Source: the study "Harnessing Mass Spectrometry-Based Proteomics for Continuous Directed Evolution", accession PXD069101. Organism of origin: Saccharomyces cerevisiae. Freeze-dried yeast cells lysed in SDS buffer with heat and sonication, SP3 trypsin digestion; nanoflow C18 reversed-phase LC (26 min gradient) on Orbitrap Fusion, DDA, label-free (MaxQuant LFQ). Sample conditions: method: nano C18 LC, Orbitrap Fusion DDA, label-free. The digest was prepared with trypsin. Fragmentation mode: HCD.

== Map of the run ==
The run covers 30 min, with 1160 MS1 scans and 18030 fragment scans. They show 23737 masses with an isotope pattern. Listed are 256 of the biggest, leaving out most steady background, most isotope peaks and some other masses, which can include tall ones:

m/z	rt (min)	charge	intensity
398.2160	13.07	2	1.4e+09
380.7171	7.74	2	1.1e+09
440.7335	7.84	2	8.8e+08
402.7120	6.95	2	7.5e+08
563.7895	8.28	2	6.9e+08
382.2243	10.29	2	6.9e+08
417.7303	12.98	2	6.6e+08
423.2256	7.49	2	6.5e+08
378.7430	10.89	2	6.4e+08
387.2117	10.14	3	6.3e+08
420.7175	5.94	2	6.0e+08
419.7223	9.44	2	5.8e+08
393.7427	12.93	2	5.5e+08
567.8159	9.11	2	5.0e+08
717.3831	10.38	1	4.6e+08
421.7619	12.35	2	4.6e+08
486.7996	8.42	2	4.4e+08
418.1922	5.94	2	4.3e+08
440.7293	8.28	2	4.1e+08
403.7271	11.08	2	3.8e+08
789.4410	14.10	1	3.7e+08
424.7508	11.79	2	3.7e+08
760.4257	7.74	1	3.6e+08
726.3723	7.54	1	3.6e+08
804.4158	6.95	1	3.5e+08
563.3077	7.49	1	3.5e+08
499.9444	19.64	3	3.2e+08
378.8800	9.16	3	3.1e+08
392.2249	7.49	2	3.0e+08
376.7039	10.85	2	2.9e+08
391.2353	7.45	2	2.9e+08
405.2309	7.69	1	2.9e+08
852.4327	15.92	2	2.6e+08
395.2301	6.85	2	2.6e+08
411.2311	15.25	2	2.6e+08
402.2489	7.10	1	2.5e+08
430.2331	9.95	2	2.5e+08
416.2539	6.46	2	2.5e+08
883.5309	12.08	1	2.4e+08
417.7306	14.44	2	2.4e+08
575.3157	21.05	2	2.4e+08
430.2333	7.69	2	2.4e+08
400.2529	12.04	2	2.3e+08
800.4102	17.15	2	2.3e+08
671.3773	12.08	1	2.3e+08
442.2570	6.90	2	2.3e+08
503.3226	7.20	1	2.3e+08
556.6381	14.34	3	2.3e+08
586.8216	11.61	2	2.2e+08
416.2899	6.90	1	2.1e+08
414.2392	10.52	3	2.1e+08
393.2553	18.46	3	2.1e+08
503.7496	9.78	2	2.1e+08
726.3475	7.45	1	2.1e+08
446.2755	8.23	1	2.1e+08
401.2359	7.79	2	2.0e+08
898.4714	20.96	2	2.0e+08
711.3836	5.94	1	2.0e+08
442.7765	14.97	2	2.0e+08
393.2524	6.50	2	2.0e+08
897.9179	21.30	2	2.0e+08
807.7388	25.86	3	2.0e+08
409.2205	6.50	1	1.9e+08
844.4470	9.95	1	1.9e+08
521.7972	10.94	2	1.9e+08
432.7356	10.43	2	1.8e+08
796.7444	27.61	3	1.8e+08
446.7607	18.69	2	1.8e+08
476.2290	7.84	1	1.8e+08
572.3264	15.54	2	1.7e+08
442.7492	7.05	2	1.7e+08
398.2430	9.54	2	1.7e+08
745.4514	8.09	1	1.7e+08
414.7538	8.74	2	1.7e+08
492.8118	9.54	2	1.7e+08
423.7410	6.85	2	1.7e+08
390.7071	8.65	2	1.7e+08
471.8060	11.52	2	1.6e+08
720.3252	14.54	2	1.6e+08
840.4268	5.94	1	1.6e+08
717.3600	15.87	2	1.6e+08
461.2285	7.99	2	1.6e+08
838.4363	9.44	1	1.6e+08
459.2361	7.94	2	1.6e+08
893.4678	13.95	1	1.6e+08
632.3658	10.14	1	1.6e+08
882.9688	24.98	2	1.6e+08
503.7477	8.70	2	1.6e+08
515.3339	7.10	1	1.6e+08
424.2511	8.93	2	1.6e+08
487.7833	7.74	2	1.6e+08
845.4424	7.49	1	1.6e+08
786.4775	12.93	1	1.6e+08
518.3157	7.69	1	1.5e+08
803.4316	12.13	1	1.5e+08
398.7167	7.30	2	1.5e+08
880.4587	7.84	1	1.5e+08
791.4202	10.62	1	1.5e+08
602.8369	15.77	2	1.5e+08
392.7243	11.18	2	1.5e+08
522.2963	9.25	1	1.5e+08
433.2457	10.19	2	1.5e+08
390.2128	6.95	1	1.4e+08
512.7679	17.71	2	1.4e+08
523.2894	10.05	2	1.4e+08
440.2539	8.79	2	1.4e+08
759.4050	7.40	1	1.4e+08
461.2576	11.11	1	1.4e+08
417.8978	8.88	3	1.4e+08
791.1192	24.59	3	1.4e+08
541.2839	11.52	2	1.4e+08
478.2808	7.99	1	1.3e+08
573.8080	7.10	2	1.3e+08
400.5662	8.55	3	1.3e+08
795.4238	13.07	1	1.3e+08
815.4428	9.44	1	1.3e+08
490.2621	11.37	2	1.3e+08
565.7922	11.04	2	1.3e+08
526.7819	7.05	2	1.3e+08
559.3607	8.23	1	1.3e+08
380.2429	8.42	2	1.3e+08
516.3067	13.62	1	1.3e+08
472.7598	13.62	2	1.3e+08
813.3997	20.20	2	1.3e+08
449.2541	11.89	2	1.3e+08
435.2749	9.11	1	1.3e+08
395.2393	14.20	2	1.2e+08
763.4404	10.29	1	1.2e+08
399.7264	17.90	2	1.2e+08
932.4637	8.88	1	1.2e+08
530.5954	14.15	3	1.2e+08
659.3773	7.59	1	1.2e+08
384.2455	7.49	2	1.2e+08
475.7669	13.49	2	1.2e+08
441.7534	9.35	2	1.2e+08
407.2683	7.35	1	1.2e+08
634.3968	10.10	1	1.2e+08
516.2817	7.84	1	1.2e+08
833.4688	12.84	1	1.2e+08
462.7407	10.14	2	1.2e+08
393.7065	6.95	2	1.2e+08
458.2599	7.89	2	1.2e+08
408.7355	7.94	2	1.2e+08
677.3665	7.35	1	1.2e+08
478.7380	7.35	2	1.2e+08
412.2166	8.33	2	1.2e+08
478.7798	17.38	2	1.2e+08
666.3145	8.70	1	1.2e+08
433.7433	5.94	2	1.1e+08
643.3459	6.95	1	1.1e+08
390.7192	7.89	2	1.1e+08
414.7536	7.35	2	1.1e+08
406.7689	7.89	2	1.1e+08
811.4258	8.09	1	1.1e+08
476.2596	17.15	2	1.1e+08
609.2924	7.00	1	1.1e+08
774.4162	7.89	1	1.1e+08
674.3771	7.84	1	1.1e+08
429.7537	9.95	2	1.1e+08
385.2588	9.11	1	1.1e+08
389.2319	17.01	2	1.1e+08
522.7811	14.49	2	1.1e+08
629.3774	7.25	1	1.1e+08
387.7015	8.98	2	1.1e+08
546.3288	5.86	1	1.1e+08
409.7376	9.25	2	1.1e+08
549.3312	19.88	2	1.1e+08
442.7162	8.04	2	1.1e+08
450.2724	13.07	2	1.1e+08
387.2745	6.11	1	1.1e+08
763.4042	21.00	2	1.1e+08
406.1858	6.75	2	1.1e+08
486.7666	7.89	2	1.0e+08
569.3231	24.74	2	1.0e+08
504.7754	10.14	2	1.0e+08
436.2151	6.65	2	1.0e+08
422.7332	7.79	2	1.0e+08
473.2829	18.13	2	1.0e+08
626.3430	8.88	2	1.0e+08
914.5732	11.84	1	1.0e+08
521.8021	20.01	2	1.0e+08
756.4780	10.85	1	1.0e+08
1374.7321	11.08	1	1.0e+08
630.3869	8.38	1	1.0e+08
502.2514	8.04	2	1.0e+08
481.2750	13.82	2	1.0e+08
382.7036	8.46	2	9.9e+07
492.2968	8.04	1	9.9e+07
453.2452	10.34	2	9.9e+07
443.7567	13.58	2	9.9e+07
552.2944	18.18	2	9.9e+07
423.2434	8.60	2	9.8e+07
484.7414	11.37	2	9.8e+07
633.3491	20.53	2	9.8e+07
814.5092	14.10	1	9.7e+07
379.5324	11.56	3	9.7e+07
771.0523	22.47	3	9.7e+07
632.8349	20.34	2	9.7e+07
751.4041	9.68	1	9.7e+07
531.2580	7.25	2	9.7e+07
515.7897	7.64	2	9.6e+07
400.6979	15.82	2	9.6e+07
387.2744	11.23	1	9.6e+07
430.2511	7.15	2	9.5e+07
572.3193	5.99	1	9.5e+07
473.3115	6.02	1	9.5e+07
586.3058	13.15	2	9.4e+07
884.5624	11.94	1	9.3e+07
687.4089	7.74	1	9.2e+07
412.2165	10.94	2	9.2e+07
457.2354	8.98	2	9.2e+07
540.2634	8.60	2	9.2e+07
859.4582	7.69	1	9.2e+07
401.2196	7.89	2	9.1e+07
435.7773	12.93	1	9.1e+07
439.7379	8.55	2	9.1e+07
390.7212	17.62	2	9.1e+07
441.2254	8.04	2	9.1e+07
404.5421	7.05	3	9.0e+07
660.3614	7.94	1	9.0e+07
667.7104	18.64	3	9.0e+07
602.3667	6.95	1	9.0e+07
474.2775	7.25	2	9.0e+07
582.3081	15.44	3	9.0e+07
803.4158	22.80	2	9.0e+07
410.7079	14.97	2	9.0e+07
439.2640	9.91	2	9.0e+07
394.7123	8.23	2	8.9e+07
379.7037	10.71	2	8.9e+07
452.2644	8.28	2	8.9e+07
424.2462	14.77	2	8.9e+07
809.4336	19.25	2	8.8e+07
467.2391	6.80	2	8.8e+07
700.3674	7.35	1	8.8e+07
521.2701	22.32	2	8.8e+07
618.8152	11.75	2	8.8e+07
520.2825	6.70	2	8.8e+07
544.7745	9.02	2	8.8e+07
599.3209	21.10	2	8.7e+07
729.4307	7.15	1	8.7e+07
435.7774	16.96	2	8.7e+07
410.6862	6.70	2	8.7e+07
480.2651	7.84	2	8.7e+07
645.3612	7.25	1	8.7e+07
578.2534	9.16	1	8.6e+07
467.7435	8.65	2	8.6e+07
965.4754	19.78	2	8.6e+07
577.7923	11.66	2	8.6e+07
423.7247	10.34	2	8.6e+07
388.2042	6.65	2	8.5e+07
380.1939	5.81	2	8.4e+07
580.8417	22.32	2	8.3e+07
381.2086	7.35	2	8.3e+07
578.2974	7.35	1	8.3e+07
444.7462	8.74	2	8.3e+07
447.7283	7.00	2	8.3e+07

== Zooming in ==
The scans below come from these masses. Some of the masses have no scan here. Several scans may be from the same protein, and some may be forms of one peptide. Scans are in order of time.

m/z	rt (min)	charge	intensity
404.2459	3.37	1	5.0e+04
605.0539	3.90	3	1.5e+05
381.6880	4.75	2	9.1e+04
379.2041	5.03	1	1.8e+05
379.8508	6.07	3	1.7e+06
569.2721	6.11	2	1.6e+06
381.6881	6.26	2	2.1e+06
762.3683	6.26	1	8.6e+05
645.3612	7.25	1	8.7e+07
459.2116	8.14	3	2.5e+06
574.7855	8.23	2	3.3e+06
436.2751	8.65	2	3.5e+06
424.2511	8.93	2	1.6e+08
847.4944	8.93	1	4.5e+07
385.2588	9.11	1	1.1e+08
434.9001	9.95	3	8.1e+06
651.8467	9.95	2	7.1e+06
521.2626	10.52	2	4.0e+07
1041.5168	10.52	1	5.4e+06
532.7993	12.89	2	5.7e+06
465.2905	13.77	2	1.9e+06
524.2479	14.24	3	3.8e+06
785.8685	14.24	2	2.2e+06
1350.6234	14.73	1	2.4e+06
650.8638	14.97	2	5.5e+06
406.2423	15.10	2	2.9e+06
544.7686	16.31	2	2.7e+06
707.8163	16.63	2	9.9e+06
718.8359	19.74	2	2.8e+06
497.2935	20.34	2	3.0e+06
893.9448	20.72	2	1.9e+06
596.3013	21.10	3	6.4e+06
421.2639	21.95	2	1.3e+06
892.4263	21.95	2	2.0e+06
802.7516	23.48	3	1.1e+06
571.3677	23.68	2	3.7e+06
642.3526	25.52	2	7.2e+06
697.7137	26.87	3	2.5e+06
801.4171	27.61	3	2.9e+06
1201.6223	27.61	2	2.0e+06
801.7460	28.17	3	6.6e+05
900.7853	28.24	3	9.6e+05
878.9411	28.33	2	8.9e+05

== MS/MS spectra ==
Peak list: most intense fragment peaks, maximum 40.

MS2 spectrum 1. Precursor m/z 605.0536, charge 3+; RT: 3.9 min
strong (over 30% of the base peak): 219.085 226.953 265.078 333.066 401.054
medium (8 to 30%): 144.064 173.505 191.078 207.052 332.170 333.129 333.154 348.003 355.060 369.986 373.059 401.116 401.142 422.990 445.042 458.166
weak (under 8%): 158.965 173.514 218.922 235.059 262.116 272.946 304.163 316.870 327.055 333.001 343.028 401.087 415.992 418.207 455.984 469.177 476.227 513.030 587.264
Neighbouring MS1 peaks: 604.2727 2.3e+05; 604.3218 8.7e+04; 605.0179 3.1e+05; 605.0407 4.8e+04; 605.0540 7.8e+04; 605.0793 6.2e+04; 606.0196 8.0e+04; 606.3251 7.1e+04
Sequences that fit: no confident match

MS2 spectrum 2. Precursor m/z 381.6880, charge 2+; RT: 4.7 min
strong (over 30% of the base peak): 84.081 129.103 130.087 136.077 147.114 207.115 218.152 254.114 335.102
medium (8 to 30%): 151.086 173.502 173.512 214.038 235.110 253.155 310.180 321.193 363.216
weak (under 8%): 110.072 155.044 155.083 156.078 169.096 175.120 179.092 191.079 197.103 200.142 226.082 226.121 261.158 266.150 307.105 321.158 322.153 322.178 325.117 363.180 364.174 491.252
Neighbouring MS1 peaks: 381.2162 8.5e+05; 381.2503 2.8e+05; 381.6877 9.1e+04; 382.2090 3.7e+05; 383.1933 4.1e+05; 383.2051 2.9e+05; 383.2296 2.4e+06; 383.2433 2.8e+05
Sequences that fit:
1. EAATENK (0.90)
Fragment annotation:
147.11,y1
129.10,y1-H2O
254.11,b3-H2O
130.09,y1-NH3
84.08,Imm-K-NH3
261.16,y2
491.25,y4

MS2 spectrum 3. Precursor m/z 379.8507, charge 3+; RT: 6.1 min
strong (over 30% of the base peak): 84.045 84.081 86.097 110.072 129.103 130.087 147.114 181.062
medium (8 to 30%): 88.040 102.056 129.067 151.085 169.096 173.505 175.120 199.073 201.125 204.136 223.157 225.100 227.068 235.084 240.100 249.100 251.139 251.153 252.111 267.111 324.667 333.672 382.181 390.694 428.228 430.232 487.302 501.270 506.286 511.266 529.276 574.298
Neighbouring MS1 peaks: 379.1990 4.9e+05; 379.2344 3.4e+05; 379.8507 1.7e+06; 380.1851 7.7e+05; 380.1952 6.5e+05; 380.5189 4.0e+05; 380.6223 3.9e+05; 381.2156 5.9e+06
Sequences that fit:
1. EDLNHTGSHK (0.99)
Fragment annotation:
86.10,Imm-L/I
110.07,Imm-H
84.05,Imm-E-H2O
84.08,Imm-K-NH3
129.10,y1-H2O
147.11,y1
130.09,y1-NH3
529.28,y5
102.06,a1
88.04,Imm-D
390.69,y7(2+)
324.67,y6-H2O(2+)
428.23,y4
227.07,b2-H2O
333.67,y6(2+)
511.27,y5-H2O
382.18,y7-NH3(2+)

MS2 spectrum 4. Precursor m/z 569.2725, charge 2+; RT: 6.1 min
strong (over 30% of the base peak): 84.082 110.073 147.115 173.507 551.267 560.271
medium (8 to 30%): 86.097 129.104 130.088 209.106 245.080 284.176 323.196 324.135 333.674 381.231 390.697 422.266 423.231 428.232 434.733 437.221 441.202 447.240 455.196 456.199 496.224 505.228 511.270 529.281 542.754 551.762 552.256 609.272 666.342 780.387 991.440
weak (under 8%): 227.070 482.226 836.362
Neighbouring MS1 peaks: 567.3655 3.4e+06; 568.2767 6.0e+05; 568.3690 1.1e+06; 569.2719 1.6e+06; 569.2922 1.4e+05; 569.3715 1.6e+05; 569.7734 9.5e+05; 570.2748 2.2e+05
Same neutral mass as scan 3, in a different charge state and at about the same time. Shared peaks include scan 3's y1, y4, y5, y6(2+) and y7(2+).
Sequences that fit:
1. EDLNHTGSHK (0.99)
Fragment annotation:
560.27,precursor-H2O(2+)
110.07,Imm-H
84.08,Imm-K-NH3
147.12,y1
129.10,y1-H2O
245.08,b2
529.28,y5
666.34,y6
447.24,y8(2+)
86.10,Imm-L/I
130.09,y1-NH3
780.39,y7
428.23,y4
390.70,y7(2+)
991.44,b9
496.22,b9(2+)
284.18,y2
333.67,y6(2+)
511.27,y5-H2O
609.27,b5
227.07,b2-H2O
836.36,b8-H2O

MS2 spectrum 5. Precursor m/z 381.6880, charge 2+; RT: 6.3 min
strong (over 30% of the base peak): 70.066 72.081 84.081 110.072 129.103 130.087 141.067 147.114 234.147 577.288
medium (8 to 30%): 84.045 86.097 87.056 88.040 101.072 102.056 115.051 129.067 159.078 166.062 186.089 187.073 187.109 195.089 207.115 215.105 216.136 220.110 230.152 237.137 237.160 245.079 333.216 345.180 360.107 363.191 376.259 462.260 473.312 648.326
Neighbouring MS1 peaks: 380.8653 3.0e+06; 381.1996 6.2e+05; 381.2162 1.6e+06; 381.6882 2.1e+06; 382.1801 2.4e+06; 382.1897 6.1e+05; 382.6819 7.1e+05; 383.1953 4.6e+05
Sequences that fit:
1. GGADVESK (0.99)
Fragment annotation:
234.15,y2
129.10,y1-H2O
147.11,y1
84.08,Imm-K-NH3
577.29,y5
72.08,Imm-V
130.09,y1-NH3
87.06,a2
159.08,internal AD-CO
115.05,b2
462.26,y4
345.18,y3-H2O
88.04,Imm-D
101.07,internal GA-CO
216.14,y2-H2O
102.06,Imm-E
187.07,internal AD
84.05,Imm-E-H2O
187.11,internal DV-CO
363.19,y3
129.07,internal GA
648.33,y6
215.11,internal DV
186.09,b3

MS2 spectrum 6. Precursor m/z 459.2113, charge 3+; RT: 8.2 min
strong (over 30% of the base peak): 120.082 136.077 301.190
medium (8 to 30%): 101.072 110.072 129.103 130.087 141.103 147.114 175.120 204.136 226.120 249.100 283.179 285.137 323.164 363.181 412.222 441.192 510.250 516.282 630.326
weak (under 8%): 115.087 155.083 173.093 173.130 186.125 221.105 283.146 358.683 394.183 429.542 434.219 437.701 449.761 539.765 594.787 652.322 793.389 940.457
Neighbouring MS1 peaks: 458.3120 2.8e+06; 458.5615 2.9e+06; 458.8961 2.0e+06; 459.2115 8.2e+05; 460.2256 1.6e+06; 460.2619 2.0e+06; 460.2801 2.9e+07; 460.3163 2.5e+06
Sequences that fit:
1. KNC[Carbamidomethyl]WNYDFTK (0.90)
Fragment annotation:
120.08,Imm-F
136.08,Imm-Y
129.10,y1-H2O
147.11,y1
130.09,y1-NH3
226.12,b2-NH3
510.25,y4
394.18,y6(2+)

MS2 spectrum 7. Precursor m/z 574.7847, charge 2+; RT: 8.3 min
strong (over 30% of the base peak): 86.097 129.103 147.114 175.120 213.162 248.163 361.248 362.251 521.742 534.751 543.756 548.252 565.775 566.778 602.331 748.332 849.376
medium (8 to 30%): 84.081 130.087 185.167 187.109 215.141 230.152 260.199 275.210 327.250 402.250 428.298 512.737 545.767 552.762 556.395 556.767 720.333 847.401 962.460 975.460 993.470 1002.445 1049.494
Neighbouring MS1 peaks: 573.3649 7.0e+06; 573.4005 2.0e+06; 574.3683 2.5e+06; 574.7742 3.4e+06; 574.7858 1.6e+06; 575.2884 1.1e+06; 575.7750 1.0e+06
Sequences that fit:
1. VSIENTNESR (0.99)
Fragment annotation:
565.78,precursor-H2O(2+)
849.38,y7
175.12,y1
86.10,Imm-L/I
720.33,y6
962.46,y8
1049.49,y9
187.11,b2

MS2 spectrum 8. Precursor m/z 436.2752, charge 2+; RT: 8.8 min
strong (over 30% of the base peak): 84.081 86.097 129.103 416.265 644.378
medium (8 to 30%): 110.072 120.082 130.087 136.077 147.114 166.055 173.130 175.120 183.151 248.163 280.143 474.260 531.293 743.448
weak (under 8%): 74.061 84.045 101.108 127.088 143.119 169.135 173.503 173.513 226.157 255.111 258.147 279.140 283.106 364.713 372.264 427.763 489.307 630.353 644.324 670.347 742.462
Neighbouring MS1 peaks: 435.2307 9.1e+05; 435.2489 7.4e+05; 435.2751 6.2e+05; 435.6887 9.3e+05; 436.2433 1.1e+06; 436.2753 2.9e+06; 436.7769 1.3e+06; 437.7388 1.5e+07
Sequences that fit:
1. KVLDAGIR (0.99)
Fragment annotation:
84.08,Imm-K-NH3
86.10,Imm-L/I
644.38,y6
416.27,y4
743.45,y7
175.12,y1
531.29,y5
101.11,a1
427.76,precursor-NH3(2+)

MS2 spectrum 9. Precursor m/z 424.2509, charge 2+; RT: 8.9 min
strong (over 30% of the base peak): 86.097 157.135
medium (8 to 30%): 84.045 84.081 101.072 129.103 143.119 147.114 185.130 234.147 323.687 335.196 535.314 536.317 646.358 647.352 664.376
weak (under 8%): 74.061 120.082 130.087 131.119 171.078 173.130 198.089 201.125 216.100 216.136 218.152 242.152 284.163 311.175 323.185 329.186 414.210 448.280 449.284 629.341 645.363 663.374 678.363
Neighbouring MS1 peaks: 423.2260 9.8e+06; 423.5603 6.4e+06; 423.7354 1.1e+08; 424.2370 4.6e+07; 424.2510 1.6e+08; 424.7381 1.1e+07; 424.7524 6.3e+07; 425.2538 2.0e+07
Sequences that fit:
1. ALQSLTSK (0.99)
Fragment annotation:
86.10,Imm-L/I
157.14,a2
101.07,Imm-Q
335.20,y3
234.15,y2
185.13,b2
147.11,y1
129.10,y1-H2O
84.05,Imm-Q-NH3
535.31,y5
84.08,Imm-K-NH3
130.09,y1-NH3
663.37,y6
216.10,internal QS
216.14,y2-H2O
201.13,internal SL
448.28,y4
311.18,internal LQS-H2O
198.09,internal QS-H2O
323.19,y6-H2O(2+)
242.15,internal LQ
173.13,internal SL-CO
329.19,internal LQS
645.36,y6-H2O
74.06,Imm-T

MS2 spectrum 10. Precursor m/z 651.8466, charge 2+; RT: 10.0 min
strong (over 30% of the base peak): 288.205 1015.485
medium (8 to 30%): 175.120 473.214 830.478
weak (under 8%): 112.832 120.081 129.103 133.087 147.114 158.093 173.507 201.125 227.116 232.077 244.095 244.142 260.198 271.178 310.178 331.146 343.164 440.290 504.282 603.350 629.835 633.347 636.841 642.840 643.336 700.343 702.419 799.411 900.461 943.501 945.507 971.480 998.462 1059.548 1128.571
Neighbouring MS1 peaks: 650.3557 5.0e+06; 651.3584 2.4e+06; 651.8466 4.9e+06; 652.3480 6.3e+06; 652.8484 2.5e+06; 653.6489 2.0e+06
Sequences that fit:
1. SRNDQVVTDLR (0.99)
Fragment annotation:
288.21,y2
1015.49,b9
473.21,b4
175.12,y1
830.48,y7
643.34,precursor-NH3(2+)
227.12,b2-NH3
603.35,y5
1059.55,y9
271.18,y2-NH3
799.41,b7
642.84,precursor-H2O(2+)
700.34,b6
1128.57,b10
945.51,y8
702.42,y6
244.14,b2
244.10,internal DQ
158.09,y1-NH3
504.28,y4
343.16,internal DQV
998.46,b9-NH3
201.13,internal VT
900.46,b8

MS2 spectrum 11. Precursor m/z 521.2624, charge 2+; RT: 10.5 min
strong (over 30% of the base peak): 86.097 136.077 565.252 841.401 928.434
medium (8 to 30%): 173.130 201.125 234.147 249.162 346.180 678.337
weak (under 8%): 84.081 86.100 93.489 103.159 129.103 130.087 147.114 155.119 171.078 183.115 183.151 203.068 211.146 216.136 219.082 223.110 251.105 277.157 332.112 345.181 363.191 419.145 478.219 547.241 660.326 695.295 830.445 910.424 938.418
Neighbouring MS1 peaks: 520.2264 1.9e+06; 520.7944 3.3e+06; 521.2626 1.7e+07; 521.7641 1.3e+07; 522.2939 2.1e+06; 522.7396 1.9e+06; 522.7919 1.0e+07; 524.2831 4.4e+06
Sequences that fit:
1. ISYISDESK (0.99)
Fragment annotation:
86.10,Imm-L/I
136.08,Imm-Y
565.25,y5
928.43,y8
841.40,y7
173.13,a2
678.34,y6
201.13,b2
249.16,internal YI-CO
234.15,y2
346.18,b3-H2O
363.19,y3
478.22,y4
223.11,internal SY-CO
345.18,y3-H2O
251.11,internal SY
129.10,y1-H2O
910.42,y8-H2O
147.11,y1
332.11,internal SDE
277.16,internal YI
419.15,internal SDES
84.08,Imm-K-NH3
547.24,y5-H2O
183.12,b2-H2O
216.14,y2-H2O
203.07,internal SD
130.09,y1-NH3
660.33,y6-H2O

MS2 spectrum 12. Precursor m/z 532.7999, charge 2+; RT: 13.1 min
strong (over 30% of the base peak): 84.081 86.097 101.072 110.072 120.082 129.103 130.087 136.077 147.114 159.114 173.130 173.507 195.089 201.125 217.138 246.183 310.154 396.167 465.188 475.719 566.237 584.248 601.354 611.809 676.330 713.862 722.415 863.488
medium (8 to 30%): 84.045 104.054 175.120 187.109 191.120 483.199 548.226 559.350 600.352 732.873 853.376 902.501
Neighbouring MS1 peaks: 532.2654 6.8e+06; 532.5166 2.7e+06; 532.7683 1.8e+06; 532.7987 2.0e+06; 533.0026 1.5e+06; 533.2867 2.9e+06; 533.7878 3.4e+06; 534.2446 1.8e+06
Sequences that fit: unidentified

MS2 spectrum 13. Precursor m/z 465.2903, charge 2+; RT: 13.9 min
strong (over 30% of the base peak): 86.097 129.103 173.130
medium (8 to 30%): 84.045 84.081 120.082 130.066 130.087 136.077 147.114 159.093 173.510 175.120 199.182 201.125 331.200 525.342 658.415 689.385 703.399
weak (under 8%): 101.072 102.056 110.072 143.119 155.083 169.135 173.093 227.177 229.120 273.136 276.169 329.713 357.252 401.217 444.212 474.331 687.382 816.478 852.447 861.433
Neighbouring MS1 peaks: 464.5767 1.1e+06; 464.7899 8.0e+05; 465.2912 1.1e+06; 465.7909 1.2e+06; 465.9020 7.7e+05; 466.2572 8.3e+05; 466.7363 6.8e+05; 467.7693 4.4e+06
Sequences that fit:
1. ATVPSLITK (0.98)
Fragment annotation:
86.10,Imm-L/I
129.10,y1-H2O
84.08,Imm-K-NH3
147.11,y1
658.42,y6
130.09,y1-NH3
329.71,y6(2+)
155.08,b2-H2O
173.09,b2
474.33,y4

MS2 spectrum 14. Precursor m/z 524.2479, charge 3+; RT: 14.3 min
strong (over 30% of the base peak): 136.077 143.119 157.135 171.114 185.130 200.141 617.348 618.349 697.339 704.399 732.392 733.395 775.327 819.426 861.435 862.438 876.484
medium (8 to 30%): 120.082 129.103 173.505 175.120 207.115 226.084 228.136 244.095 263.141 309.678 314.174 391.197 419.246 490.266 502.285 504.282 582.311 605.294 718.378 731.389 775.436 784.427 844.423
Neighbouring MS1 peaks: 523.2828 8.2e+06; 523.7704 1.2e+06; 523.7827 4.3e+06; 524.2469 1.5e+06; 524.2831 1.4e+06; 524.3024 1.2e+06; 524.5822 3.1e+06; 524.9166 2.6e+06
Sequences that fit:
1. RAESTDDVDYIMR (0.90)
Fragment annotation:
775.33,b7
697.34,y5
136.08,Imm-Y
175.12,y1
582.31,y4
419.25,y3
Likely also present: NITLDVSER, charge 2, m/z 523.78; its peaks: b2 228.14, y3 391.20, y4 490.27, y5 605.29, y6 718.38, y7 819.43

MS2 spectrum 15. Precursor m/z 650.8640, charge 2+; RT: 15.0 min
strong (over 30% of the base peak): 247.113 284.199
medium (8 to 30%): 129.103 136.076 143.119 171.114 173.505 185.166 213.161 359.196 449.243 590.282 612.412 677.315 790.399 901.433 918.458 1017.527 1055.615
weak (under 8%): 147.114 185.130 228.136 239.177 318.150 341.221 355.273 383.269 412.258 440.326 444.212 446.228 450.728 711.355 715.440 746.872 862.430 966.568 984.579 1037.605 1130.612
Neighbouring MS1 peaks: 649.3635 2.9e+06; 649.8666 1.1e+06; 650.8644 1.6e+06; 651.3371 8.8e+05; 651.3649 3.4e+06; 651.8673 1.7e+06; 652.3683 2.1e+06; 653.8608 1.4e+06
Sequences that fit:
1. VALVQLSGSSPDK (0.99)
Fragment annotation:
284.20,b3
677.32,y7
918.46,y9
171.11,b2
790.40,y8
1017.53,y10
901.43,y9-NH3
359.20,y3
185.17,internal LV-CO
143.12,a2
129.10,y1-H2O
213.16,internal LV
590.28,y6
1130.61,y11
228.14,internal VQ
383.27,b4
147.11,y1
341.22,internal LVQ
355.27,a4
446.23,y4
412.26,internal ALVQ
450.73,y9-H2O(2+)
185.13,internal AL

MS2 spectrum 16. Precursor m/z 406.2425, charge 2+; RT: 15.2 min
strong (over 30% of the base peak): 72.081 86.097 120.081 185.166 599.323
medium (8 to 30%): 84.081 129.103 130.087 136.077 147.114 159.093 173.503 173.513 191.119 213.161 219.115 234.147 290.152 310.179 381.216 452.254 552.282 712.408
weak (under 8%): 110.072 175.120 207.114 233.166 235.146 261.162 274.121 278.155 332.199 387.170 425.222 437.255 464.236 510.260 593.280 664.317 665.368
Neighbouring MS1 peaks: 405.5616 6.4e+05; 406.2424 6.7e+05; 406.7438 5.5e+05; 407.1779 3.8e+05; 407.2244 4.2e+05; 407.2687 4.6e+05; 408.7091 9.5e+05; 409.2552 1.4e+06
Sequences that fit:
1. VLFAAYK (0.99)
Fragment annotation:
120.08,Imm-F
86.10,Imm-L/I
72.08,Imm-V
185.17,a2
599.32,y5
129.10,y1-H2O
147.11,y1
310.18,y2
290.15,internal FAA
219.12,internal FA
136.08,Imm-Y
84.08,Imm-K-NH3
452.25,y4
191.12,internal FA-CO
130.09,y1-NH3
381.22,y3
712.41,y6
213.16,b2
233.17,internal LF-CO
665.37,b6
332.20,internal LFA
261.16,internal LF

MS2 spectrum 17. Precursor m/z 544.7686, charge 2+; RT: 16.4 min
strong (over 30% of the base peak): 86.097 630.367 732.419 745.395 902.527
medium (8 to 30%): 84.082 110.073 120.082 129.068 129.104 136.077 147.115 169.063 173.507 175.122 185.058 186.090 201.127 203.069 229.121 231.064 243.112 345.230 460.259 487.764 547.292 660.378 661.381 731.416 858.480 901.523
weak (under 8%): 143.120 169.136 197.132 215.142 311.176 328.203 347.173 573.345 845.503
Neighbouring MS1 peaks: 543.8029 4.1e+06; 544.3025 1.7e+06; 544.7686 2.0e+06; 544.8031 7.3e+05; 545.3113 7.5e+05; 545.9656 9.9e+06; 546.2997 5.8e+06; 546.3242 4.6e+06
Sequences that fit:
1. DDLN[Deamidated]GLDVAR (0.99)
Fragment annotation:
86.10,Imm-L/I
745.40,y7
630.37,y6
460.26,y4
231.06,b2
175.12,y1
201.13,internal DL-CO
345.23,y3
858.48,y8
203.07,a2
229.12,internal DL
573.35,y5
328.20,y3-NH3

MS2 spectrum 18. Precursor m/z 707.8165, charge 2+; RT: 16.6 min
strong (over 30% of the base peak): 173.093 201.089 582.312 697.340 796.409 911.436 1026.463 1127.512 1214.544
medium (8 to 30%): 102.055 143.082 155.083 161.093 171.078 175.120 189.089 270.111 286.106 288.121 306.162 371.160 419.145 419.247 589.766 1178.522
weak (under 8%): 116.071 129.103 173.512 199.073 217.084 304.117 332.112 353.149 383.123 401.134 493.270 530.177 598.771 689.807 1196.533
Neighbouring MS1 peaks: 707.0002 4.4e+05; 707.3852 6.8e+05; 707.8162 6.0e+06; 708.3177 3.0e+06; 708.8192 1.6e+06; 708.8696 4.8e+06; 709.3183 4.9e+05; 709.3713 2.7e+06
Against scan 14, the neutral mass is about 156.10 Da lighter. The peaks in common include that scan's y1, y3, y4 and y5.
Sequences that fit:
1. AESTDDVDYIMR (0.99)
Fragment annotation:
173.09,a2
1214.54,y10
201.09,b2
697.34,y5
1026.46,y8
911.44,y7
582.31,y4
796.41,y6
1127.51,y9
306.16,y2
419.25,y3
175.12,y1
102.06,Imm-E
288.12,b3
189.09,internal ST
171.08,internal ST-H2O
419.15,internal STDD
161.09,internal ST-CO
270.11,b3-H2O
371.16,b4-H2O
286.11,internal STD-H2O
332.11,internal TDD
304.12,internal STD
217.08,internal ES
1196.53,y10-H2O
598.77,y10-H2O(2+)
199.07,internal ES-H2O

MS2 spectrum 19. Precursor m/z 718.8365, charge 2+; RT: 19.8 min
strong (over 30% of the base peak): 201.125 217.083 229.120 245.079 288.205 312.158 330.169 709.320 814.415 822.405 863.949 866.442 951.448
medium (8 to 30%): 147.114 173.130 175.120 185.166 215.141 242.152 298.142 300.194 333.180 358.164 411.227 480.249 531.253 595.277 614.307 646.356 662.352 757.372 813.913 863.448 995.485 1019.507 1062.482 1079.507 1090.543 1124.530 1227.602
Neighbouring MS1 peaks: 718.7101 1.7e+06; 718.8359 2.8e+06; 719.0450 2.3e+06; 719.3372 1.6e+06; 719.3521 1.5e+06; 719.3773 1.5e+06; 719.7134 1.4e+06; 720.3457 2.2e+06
Sequences that fit:
1. DELQELNDFGEK (0.99)
Fragment annotation:
245.08,b2
951.45,y8
217.08,a2
822.41,y7
330.17,a3
709.32,y6
1062.48,y9-NH3
480.25,y4
358.16,b3
1079.51,y9
333.18,y3
595.28,y5
147.11,y1
531.25,y9-H2O(2+)
Likely also present: IDTVVISAQHADEISTADLR, charge 3, m/z 718.71; its peaks: y1 175.12, b2 229.12, y2 288.21, y6 662.35, y9 1019.51, y10 1090.54, y11 1227.60

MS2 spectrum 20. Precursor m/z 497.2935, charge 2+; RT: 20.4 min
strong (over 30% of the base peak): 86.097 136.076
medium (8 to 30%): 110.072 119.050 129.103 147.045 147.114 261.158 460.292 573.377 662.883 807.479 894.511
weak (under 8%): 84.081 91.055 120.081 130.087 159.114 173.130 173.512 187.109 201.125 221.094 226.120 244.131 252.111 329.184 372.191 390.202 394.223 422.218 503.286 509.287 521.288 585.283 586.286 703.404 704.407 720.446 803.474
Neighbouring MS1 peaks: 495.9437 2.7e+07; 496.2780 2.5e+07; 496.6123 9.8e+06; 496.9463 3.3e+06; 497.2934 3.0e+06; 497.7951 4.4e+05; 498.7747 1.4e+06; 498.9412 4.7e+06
Sequences that fit:
1. VSSFLTALR (0.99)
Fragment annotation:
86.10,Imm-L/I
807.48,y7
573.38,y5
460.29,y4
894.51,y8
159.11,a2
120.08,Imm-F
187.11,b2
720.45,y6

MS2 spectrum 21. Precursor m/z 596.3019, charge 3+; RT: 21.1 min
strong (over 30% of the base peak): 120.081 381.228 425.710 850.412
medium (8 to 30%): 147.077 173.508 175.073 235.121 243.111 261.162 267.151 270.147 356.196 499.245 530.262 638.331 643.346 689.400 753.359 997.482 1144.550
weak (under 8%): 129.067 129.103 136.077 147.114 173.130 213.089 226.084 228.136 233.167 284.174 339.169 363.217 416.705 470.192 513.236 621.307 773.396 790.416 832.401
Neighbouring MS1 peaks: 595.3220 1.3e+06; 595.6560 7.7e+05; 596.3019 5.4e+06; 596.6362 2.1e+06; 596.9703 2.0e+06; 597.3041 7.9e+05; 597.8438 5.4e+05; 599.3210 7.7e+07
Sequences that fit:
1. SSLNQLFFPDQEPHK (0.99)
Fragment annotation:
120.08,Imm-F
850.41,y7
425.71,y7(2+)
381.23,y3
243.11,internal NQ
997.48,y8
356.20,internal LNQ
753.36,y6
638.33,y5
270.15,b3-H2O
499.25,y8(2+)
147.08,a2
1144.55,y9
175.07,b2
235.12,internal PH
530.26,b5
261.16,internal LF
643.35,b6
147.11,y1
228.14,internal LN
470.19,internal PDQE
621.31,y5-NH3
233.17,internal LF-CO
284.17,y2
213.09,internal PD
129.10,y1-H2O
513.24,b5-NH3
416.71,y7-H2O(2+)
363.22,y3-H2O
832.40,y7-H2O
773.40,b7-NH3
790.42,b7

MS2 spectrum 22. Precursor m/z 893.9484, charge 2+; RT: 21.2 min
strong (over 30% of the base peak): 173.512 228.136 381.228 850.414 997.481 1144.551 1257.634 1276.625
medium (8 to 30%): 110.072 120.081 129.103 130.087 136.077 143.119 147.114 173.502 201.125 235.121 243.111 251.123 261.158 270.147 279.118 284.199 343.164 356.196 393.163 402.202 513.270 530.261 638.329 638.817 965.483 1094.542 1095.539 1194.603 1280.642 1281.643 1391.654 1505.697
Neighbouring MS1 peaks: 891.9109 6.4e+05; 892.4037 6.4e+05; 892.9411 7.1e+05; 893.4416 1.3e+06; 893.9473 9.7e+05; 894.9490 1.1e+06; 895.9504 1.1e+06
Same neutral mass as scan 21, in a different charge state and at about the same time. The peaks in common include scan 21's b5, y1, y3, y5, y7, y8 and y9.
Sequences that fit:
1. SSLNQLFFPDQEPHK (0.99)
Fragment annotation:
850.41,y7
1144.55,y9
997.48,y8
381.23,y3
1257.63,y10
228.14,internal LN
129.10,y1-H2O
638.33,y5
356.20,internal LNQ
530.26,b5
270.15,b3-H2O
120.08,Imm-F
147.11,y1
243.11,internal NQ
402.20,b4
130.09,y1-NH3
110.07,Imm-H
235.12,internal PH
201.13,internal SL

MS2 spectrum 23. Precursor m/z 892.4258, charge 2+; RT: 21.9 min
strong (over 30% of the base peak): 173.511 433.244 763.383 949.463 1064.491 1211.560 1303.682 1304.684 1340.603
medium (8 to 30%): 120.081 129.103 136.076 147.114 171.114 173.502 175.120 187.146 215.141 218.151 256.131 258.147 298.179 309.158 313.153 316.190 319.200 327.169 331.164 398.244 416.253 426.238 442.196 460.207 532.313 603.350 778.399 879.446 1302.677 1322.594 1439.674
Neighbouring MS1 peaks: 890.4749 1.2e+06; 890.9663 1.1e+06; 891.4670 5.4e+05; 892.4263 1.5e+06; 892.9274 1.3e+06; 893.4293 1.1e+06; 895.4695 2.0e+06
Sequences that fit:
1. IGSSVEFDWC[Carbamidomethyl]AVNTAK (0.99)
Fragment annotation:
1340.60,y11
1211.56,y10
1064.49,y9
949.46,y8
433.24,y4
763.38,y7
603.35,y6
171.11,b2
327.17,b4-H2O
532.31,y5
1439.67,y12
258.15,b3
319.20,y3
331.16,internal GSSV
147.11,y1
426.24,b5-H2O
129.10,y1-H2O
218.15,y2
120.08,Imm-F
1322.59,y11-H2O

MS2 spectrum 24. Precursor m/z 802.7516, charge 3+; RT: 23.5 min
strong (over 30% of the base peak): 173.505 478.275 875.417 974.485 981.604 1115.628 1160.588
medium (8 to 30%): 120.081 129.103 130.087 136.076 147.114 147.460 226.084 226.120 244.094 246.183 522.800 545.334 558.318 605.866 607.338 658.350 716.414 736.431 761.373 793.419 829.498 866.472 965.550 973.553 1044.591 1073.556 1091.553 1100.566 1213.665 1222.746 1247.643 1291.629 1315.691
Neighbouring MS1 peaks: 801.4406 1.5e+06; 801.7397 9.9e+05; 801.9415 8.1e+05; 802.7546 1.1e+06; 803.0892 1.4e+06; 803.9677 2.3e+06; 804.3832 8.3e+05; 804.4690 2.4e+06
Sequences that fit:
1. IRPSYVLSGAAMSVVNNEEELK (0.99)
Fragment annotation:
974.49,y8
1115.63,b11
875.42,y7
1160.59,y10
478.28,b9-H2O(2+)
716.41,b6
522.80,b10(2+)
244.09,internal NE
1044.59,b10
129.10,y1-H2O
558.32,b11(2+)
147.11,y1
973.55,b9
1073.56,y9
1291.63,y11
658.35,b13-H2O(2+)
829.50,b7
761.37,y6
136.08,Imm-Y
1315.69,b13-H2O
226.08,internal NE-H2O
130.09,y1-NH3

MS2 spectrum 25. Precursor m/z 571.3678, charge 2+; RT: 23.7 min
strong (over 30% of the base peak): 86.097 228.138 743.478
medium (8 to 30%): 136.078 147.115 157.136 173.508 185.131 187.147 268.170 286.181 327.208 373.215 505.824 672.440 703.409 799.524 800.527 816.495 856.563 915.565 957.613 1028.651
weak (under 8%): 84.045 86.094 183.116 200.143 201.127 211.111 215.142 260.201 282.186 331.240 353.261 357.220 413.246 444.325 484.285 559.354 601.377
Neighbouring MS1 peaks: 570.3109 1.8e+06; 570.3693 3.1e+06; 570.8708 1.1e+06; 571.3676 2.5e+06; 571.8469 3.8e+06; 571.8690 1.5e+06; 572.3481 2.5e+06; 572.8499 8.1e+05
Sequences that fit:
1. IATIALDIALK (0.99)
Fragment annotation:
86.10,Imm-L/I
743.48,y7
185.13,b2
957.61,y9
157.14,a2
187.15,internal TI-CO
856.56,y8
672.44,y6
286.18,b3
268.17,b3-H2O
505.82,y10-H2O(2+)
1028.65,y10
147.12,y1
215.14,internal TI
559.35,y5
444.33,y4
260.20,y2
331.24,y3
413.25,internal IALD
357.22,internal ATIA
Likely also present: LNVLSELNLK, charge 2, m/z 571.85; its peaks: b2 228.14, b3 327.21, y6 703.41, y7 816.50, y8 915.57

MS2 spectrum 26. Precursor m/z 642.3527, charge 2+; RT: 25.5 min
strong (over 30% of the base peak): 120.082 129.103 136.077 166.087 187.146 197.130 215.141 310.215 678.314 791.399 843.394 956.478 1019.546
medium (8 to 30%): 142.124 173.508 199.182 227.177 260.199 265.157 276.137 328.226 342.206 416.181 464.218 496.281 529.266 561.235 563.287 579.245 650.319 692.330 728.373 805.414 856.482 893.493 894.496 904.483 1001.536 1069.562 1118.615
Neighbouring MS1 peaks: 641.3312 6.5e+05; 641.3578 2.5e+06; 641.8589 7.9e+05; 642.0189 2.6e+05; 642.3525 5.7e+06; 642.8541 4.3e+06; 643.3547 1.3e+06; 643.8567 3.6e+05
Sequences that fit: unassigned

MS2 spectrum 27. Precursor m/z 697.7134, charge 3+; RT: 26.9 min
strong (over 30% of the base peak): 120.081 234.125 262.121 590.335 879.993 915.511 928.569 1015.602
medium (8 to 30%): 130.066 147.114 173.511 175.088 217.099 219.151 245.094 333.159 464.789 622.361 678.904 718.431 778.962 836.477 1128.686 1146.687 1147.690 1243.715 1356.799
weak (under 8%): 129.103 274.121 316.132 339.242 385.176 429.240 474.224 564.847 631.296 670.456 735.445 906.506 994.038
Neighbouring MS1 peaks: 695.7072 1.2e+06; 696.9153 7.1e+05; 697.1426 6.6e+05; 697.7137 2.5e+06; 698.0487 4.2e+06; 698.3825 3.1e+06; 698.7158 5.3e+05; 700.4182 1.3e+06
Sequences that fit:
1. NFASDSLLDLSPIKPQFAK (0.99)
Fragment annotation:
234.13,a2
915.51,y17(2+)
928.57,y8
120.08,Imm-F
879.99,y16(2+)
590.34,y5
262.12,b2
1015.60,y9
1243.72,y11
333.16,b3
678.90,y12(2+)
778.96,y14(2+)
1128.69,y10
836.48,y15(2+)
718.43,y6
1356.80,y12
464.79,y8(2+)
245.09,b2-NH3
147.11,y1
622.36,y11(2+)
129.10,y1-H2O
316.13,b3-NH3
339.24,internal PIK
735.45,y13(2+)
906.51,y17-H2O(2+)
429.24,internal DSLL
564.85,y10(2+)

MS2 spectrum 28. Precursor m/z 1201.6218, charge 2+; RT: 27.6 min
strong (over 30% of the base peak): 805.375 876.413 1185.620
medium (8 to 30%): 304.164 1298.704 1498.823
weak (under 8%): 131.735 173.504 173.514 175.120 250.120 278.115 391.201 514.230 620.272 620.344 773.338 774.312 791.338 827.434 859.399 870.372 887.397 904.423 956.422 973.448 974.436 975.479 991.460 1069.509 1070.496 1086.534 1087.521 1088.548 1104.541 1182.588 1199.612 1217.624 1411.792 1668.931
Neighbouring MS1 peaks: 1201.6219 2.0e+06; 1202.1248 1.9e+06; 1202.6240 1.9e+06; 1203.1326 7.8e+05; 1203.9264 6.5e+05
Sequences that fit:
1. NYINDNGLSLIPLVAPSTTDER (0.99)
Fragment annotation:
1185.62,y11
876.41,y8
805.38,y7
1498.82,y14
1298.70,y12
304.16,y2
975.48,y9
250.12,a2
391.20,b3
1411.79,y13
1087.52,b10-NH3
774.31,b7-NH3
278.12,b2
887.40,b8-NH3
1086.53,b10-H2O
1217.62,b11
973.45,b9-H2O
1104.54,b10
974.44,b9-NH3
904.42,b8
175.12,y1
791.34,b7
1668.93,y16
620.27,b5
1199.61,b11-H2O
991.46,b9

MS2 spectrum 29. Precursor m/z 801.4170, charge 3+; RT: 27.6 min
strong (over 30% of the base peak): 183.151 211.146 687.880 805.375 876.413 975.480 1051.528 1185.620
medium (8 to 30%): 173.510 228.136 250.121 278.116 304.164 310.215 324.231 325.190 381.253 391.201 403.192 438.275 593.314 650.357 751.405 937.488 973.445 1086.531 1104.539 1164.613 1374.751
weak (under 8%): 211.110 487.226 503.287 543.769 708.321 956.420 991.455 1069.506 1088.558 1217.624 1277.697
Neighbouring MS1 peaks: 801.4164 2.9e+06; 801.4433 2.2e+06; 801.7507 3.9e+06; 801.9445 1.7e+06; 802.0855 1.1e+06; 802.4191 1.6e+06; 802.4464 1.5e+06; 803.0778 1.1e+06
The same neutral mass as scan 28, in a different charge state and at about the same time. The peaks in common include that scan's b9, b10, b11, y2, y7, y8, y9 and y11.
Sequences that fit:
1. NYINDNGLSLIPLVAPSTTDER (0.99)
Fragment annotation:
1185.62,y11
805.38,y7
211.15,internal IP
876.41,y8
183.15,internal IP-CO
975.48,y9
310.22,internal PLV
304.16,y2
973.45,b9-H2O
593.31,y11(2+)
381.25,internal PLVA
250.12,a2
278.12,b2
403.19,y7(2+)
324.23,internal LIP
391.20,b3
1104.54,b10
1086.53,b10-H2O
1217.62,b11
991.46,b9
1088.56,y10
708.32,y6
Likely also present: INPLINWTFEQVK, charge 2, m/z 801.44; its peaks: b2 228.14, b3 325.19, b4 438.28, y4 503.29, y5 650.36, y6 751.41, y7 937.49, y8 1051.53, y9 1164.61, y10 1277.70, y11 1374.75

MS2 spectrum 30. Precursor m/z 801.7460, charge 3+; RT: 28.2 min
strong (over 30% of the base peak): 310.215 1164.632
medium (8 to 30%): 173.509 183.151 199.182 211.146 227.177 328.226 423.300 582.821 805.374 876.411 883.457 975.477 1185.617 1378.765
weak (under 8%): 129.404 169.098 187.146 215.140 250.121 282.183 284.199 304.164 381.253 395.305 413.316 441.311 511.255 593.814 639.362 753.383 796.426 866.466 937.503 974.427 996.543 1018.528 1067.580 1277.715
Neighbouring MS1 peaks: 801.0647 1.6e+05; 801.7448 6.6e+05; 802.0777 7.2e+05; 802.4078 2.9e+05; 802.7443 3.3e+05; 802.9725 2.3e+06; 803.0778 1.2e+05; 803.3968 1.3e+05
Sequences that fit:
1. NYINDN[Deamidated]GLSLIPLVAPSTTDER (0.45)
2. NYIN[Deamidated]DNGLSLIPLVAPSTTDER (0.05)
3. other (0.50)
These differ only in where the modification sits.
Fragment annotation (top candidate):
310.22,internal PLV
805.37,y7
1185.62,y11
423.30,internal IPLV
876.41,y8
975.48,y9
304.16,y2
250.12,a2
381.25,internal PLVA
974.43,b9-H2O
284.20,internal LVA

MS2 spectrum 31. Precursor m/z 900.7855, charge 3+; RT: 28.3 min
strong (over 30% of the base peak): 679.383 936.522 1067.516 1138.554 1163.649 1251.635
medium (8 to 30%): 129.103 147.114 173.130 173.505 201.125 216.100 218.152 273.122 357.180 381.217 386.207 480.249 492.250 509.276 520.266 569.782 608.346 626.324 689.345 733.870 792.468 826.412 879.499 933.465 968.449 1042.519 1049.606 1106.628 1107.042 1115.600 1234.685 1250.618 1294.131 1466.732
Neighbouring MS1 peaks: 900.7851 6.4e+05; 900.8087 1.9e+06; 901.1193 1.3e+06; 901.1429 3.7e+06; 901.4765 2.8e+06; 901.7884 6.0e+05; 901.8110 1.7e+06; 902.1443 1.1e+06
Sequences that fit:
1. ISSSIEFASLTKDELQELNDFGEK (0.90)
Fragment annotation:
1107.04,y19(2+)
1042.52,y18(2+)
147.11,y1
201.13,b2
933.47,y16(2+)
173.13,a2
1250.62,y22(2+)
1294.13,y23(2+)
480.25,y4
357.18,b4-H2O
129.10,y1-H2O

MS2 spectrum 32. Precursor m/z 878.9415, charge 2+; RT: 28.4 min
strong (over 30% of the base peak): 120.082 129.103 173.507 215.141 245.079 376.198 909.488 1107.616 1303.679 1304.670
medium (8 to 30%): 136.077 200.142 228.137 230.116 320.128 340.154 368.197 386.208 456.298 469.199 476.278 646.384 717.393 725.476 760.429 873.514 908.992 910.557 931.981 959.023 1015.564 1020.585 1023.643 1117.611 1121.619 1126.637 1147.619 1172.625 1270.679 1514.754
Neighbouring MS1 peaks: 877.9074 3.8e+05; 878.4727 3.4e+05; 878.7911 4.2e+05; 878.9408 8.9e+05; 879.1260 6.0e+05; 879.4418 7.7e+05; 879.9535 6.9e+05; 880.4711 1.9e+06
Sequences that fit:
1. EIDEYSFLNGITDLK (0.99)
Fragment annotation:
1107.62,y10
129.10,y1-H2O
215.14,a2
120.08,Imm-F
760.43,y7
1020.59,y9
1270.68,y11
873.51,y8
476.28,y4
340.15,b3-H2O
1514.75,y13
646.38,y6
136.08,Imm-Y
469.20,b4-H2O
386.21,internal NGIT
Likely also present: AVGNIVTGNDLQTQVVINAGVLPALR, charge 3, m/z 878.17; its peaks: b3 228.14, y4 456.30, y7 725.48, y9 910.56, y10 1023.64

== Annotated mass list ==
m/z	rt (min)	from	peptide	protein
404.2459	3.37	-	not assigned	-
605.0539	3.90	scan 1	not assigned	-
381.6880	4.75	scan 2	EAATENK	HOM6
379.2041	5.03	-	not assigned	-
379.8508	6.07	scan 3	EDLNHTGSHK	TRP5
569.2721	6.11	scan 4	EDLNHTGSHK	TRP5
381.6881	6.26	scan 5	GGADVESK	PST1
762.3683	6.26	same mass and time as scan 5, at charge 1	GGADVESK	PST1
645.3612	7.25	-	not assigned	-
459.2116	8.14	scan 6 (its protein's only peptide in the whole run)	KNC[Carbamidomethyl]WNYDFTK	MNT4 (rests on one peptide)
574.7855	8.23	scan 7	VSIENTNESR	YCR090C
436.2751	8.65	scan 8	KVLDAGIR	LEU2
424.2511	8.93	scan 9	ALQSLTSK	RPS10A (or a close relative)
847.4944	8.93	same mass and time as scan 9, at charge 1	ALQSLTSK	RPS10A (or a close relative)
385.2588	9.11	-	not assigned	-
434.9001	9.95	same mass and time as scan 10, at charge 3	SRNDQVVTDLR	ARG4
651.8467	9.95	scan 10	SRNDQVVTDLR	ARG4
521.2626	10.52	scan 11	ISYISDESK	TAL1
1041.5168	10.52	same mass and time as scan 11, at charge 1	ISYISDESK	TAL1
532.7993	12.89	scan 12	not assigned	-
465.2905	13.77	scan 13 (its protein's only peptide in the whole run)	ATVPSLITK	LIP5 (rests on one peptide)
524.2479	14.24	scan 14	RAESTDDVDYIMR	CPA2
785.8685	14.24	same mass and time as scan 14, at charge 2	RAESTDDVDYIMR	CPA2
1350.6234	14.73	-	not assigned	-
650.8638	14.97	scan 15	VALVQLSGSSPDK	NIT3
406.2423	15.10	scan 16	VLFAAYK	RPB11
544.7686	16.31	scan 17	DDLN[Deamidated]GLDVAR	HOM6
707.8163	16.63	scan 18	AESTDDVDYIMR	CPA2
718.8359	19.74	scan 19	DELQELNDFGEK	ARA1
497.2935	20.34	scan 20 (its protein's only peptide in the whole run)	VSSFLTALR	TRP4 (rests on one peptide)
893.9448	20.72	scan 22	SSLNQLFFPDQEPHK	OAC1
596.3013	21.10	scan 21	SSLNQLFFPDQEPHK	OAC1
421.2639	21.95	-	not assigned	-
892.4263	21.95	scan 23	IGSSVEFDWC[Carbamidomethyl]AVNTAK	CPA2
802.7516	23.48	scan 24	IRPSYVLSGAAMSVVNNEEELK	CPA2
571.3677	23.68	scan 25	IATIALDIALK	LYS12
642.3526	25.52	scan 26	not assigned	-
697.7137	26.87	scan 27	NFASDSLLDLSPIKPQFAK	LEU2
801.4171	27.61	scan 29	NYINDNGLSLIPLVAPSTTDER	TRP5
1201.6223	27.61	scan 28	NYINDNGLSLIPLVAPSTTDER	TRP5
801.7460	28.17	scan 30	NYINDN[Deamidated]GLSLIPLVAPSTTDER (only a guess)	TRP5, if the peptide is right
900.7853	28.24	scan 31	ISSSIEFASLTKDELQELNDFGEK	ARA1
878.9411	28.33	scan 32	EIDEYSFLNGITDLK	DCS2

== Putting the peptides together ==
- Scans 2 and 17: 2 peptides of Homoserine dehydrogenase (HOM6, P31116). These scans cover residues 213-222 and 277-283 of its 359 residues.
- Scans 3, 4, 28 and 29: 2 peptides of Tryptophan synthase (TRP5, P00931). These scans cover residues 142-163 and 375-384 of its 707 residues. Scan 30 may belong here too.
- Scans 8 and 27: 2 peptides of 3-isopropylmalate dehydrogenase (LEU2, P04173). These scans cover residues 110-128 and 331-338 of its 364 residues.
- Scans 14, 18, 23 and 24: 4 peptides of Carbamoyl phosphate synthase arginine-specific large chain (CPA2, P03965). These scans cover residues 591-606, 733-754 and 1048-1060 of its 1118 residues.
- Scans 19 and 31: 2 peptides of D-arabinose dehydrogenase [NAD(P)+] heavy chain (ARA1, P38115). These scans cover residues 292-315 of its 344 residues.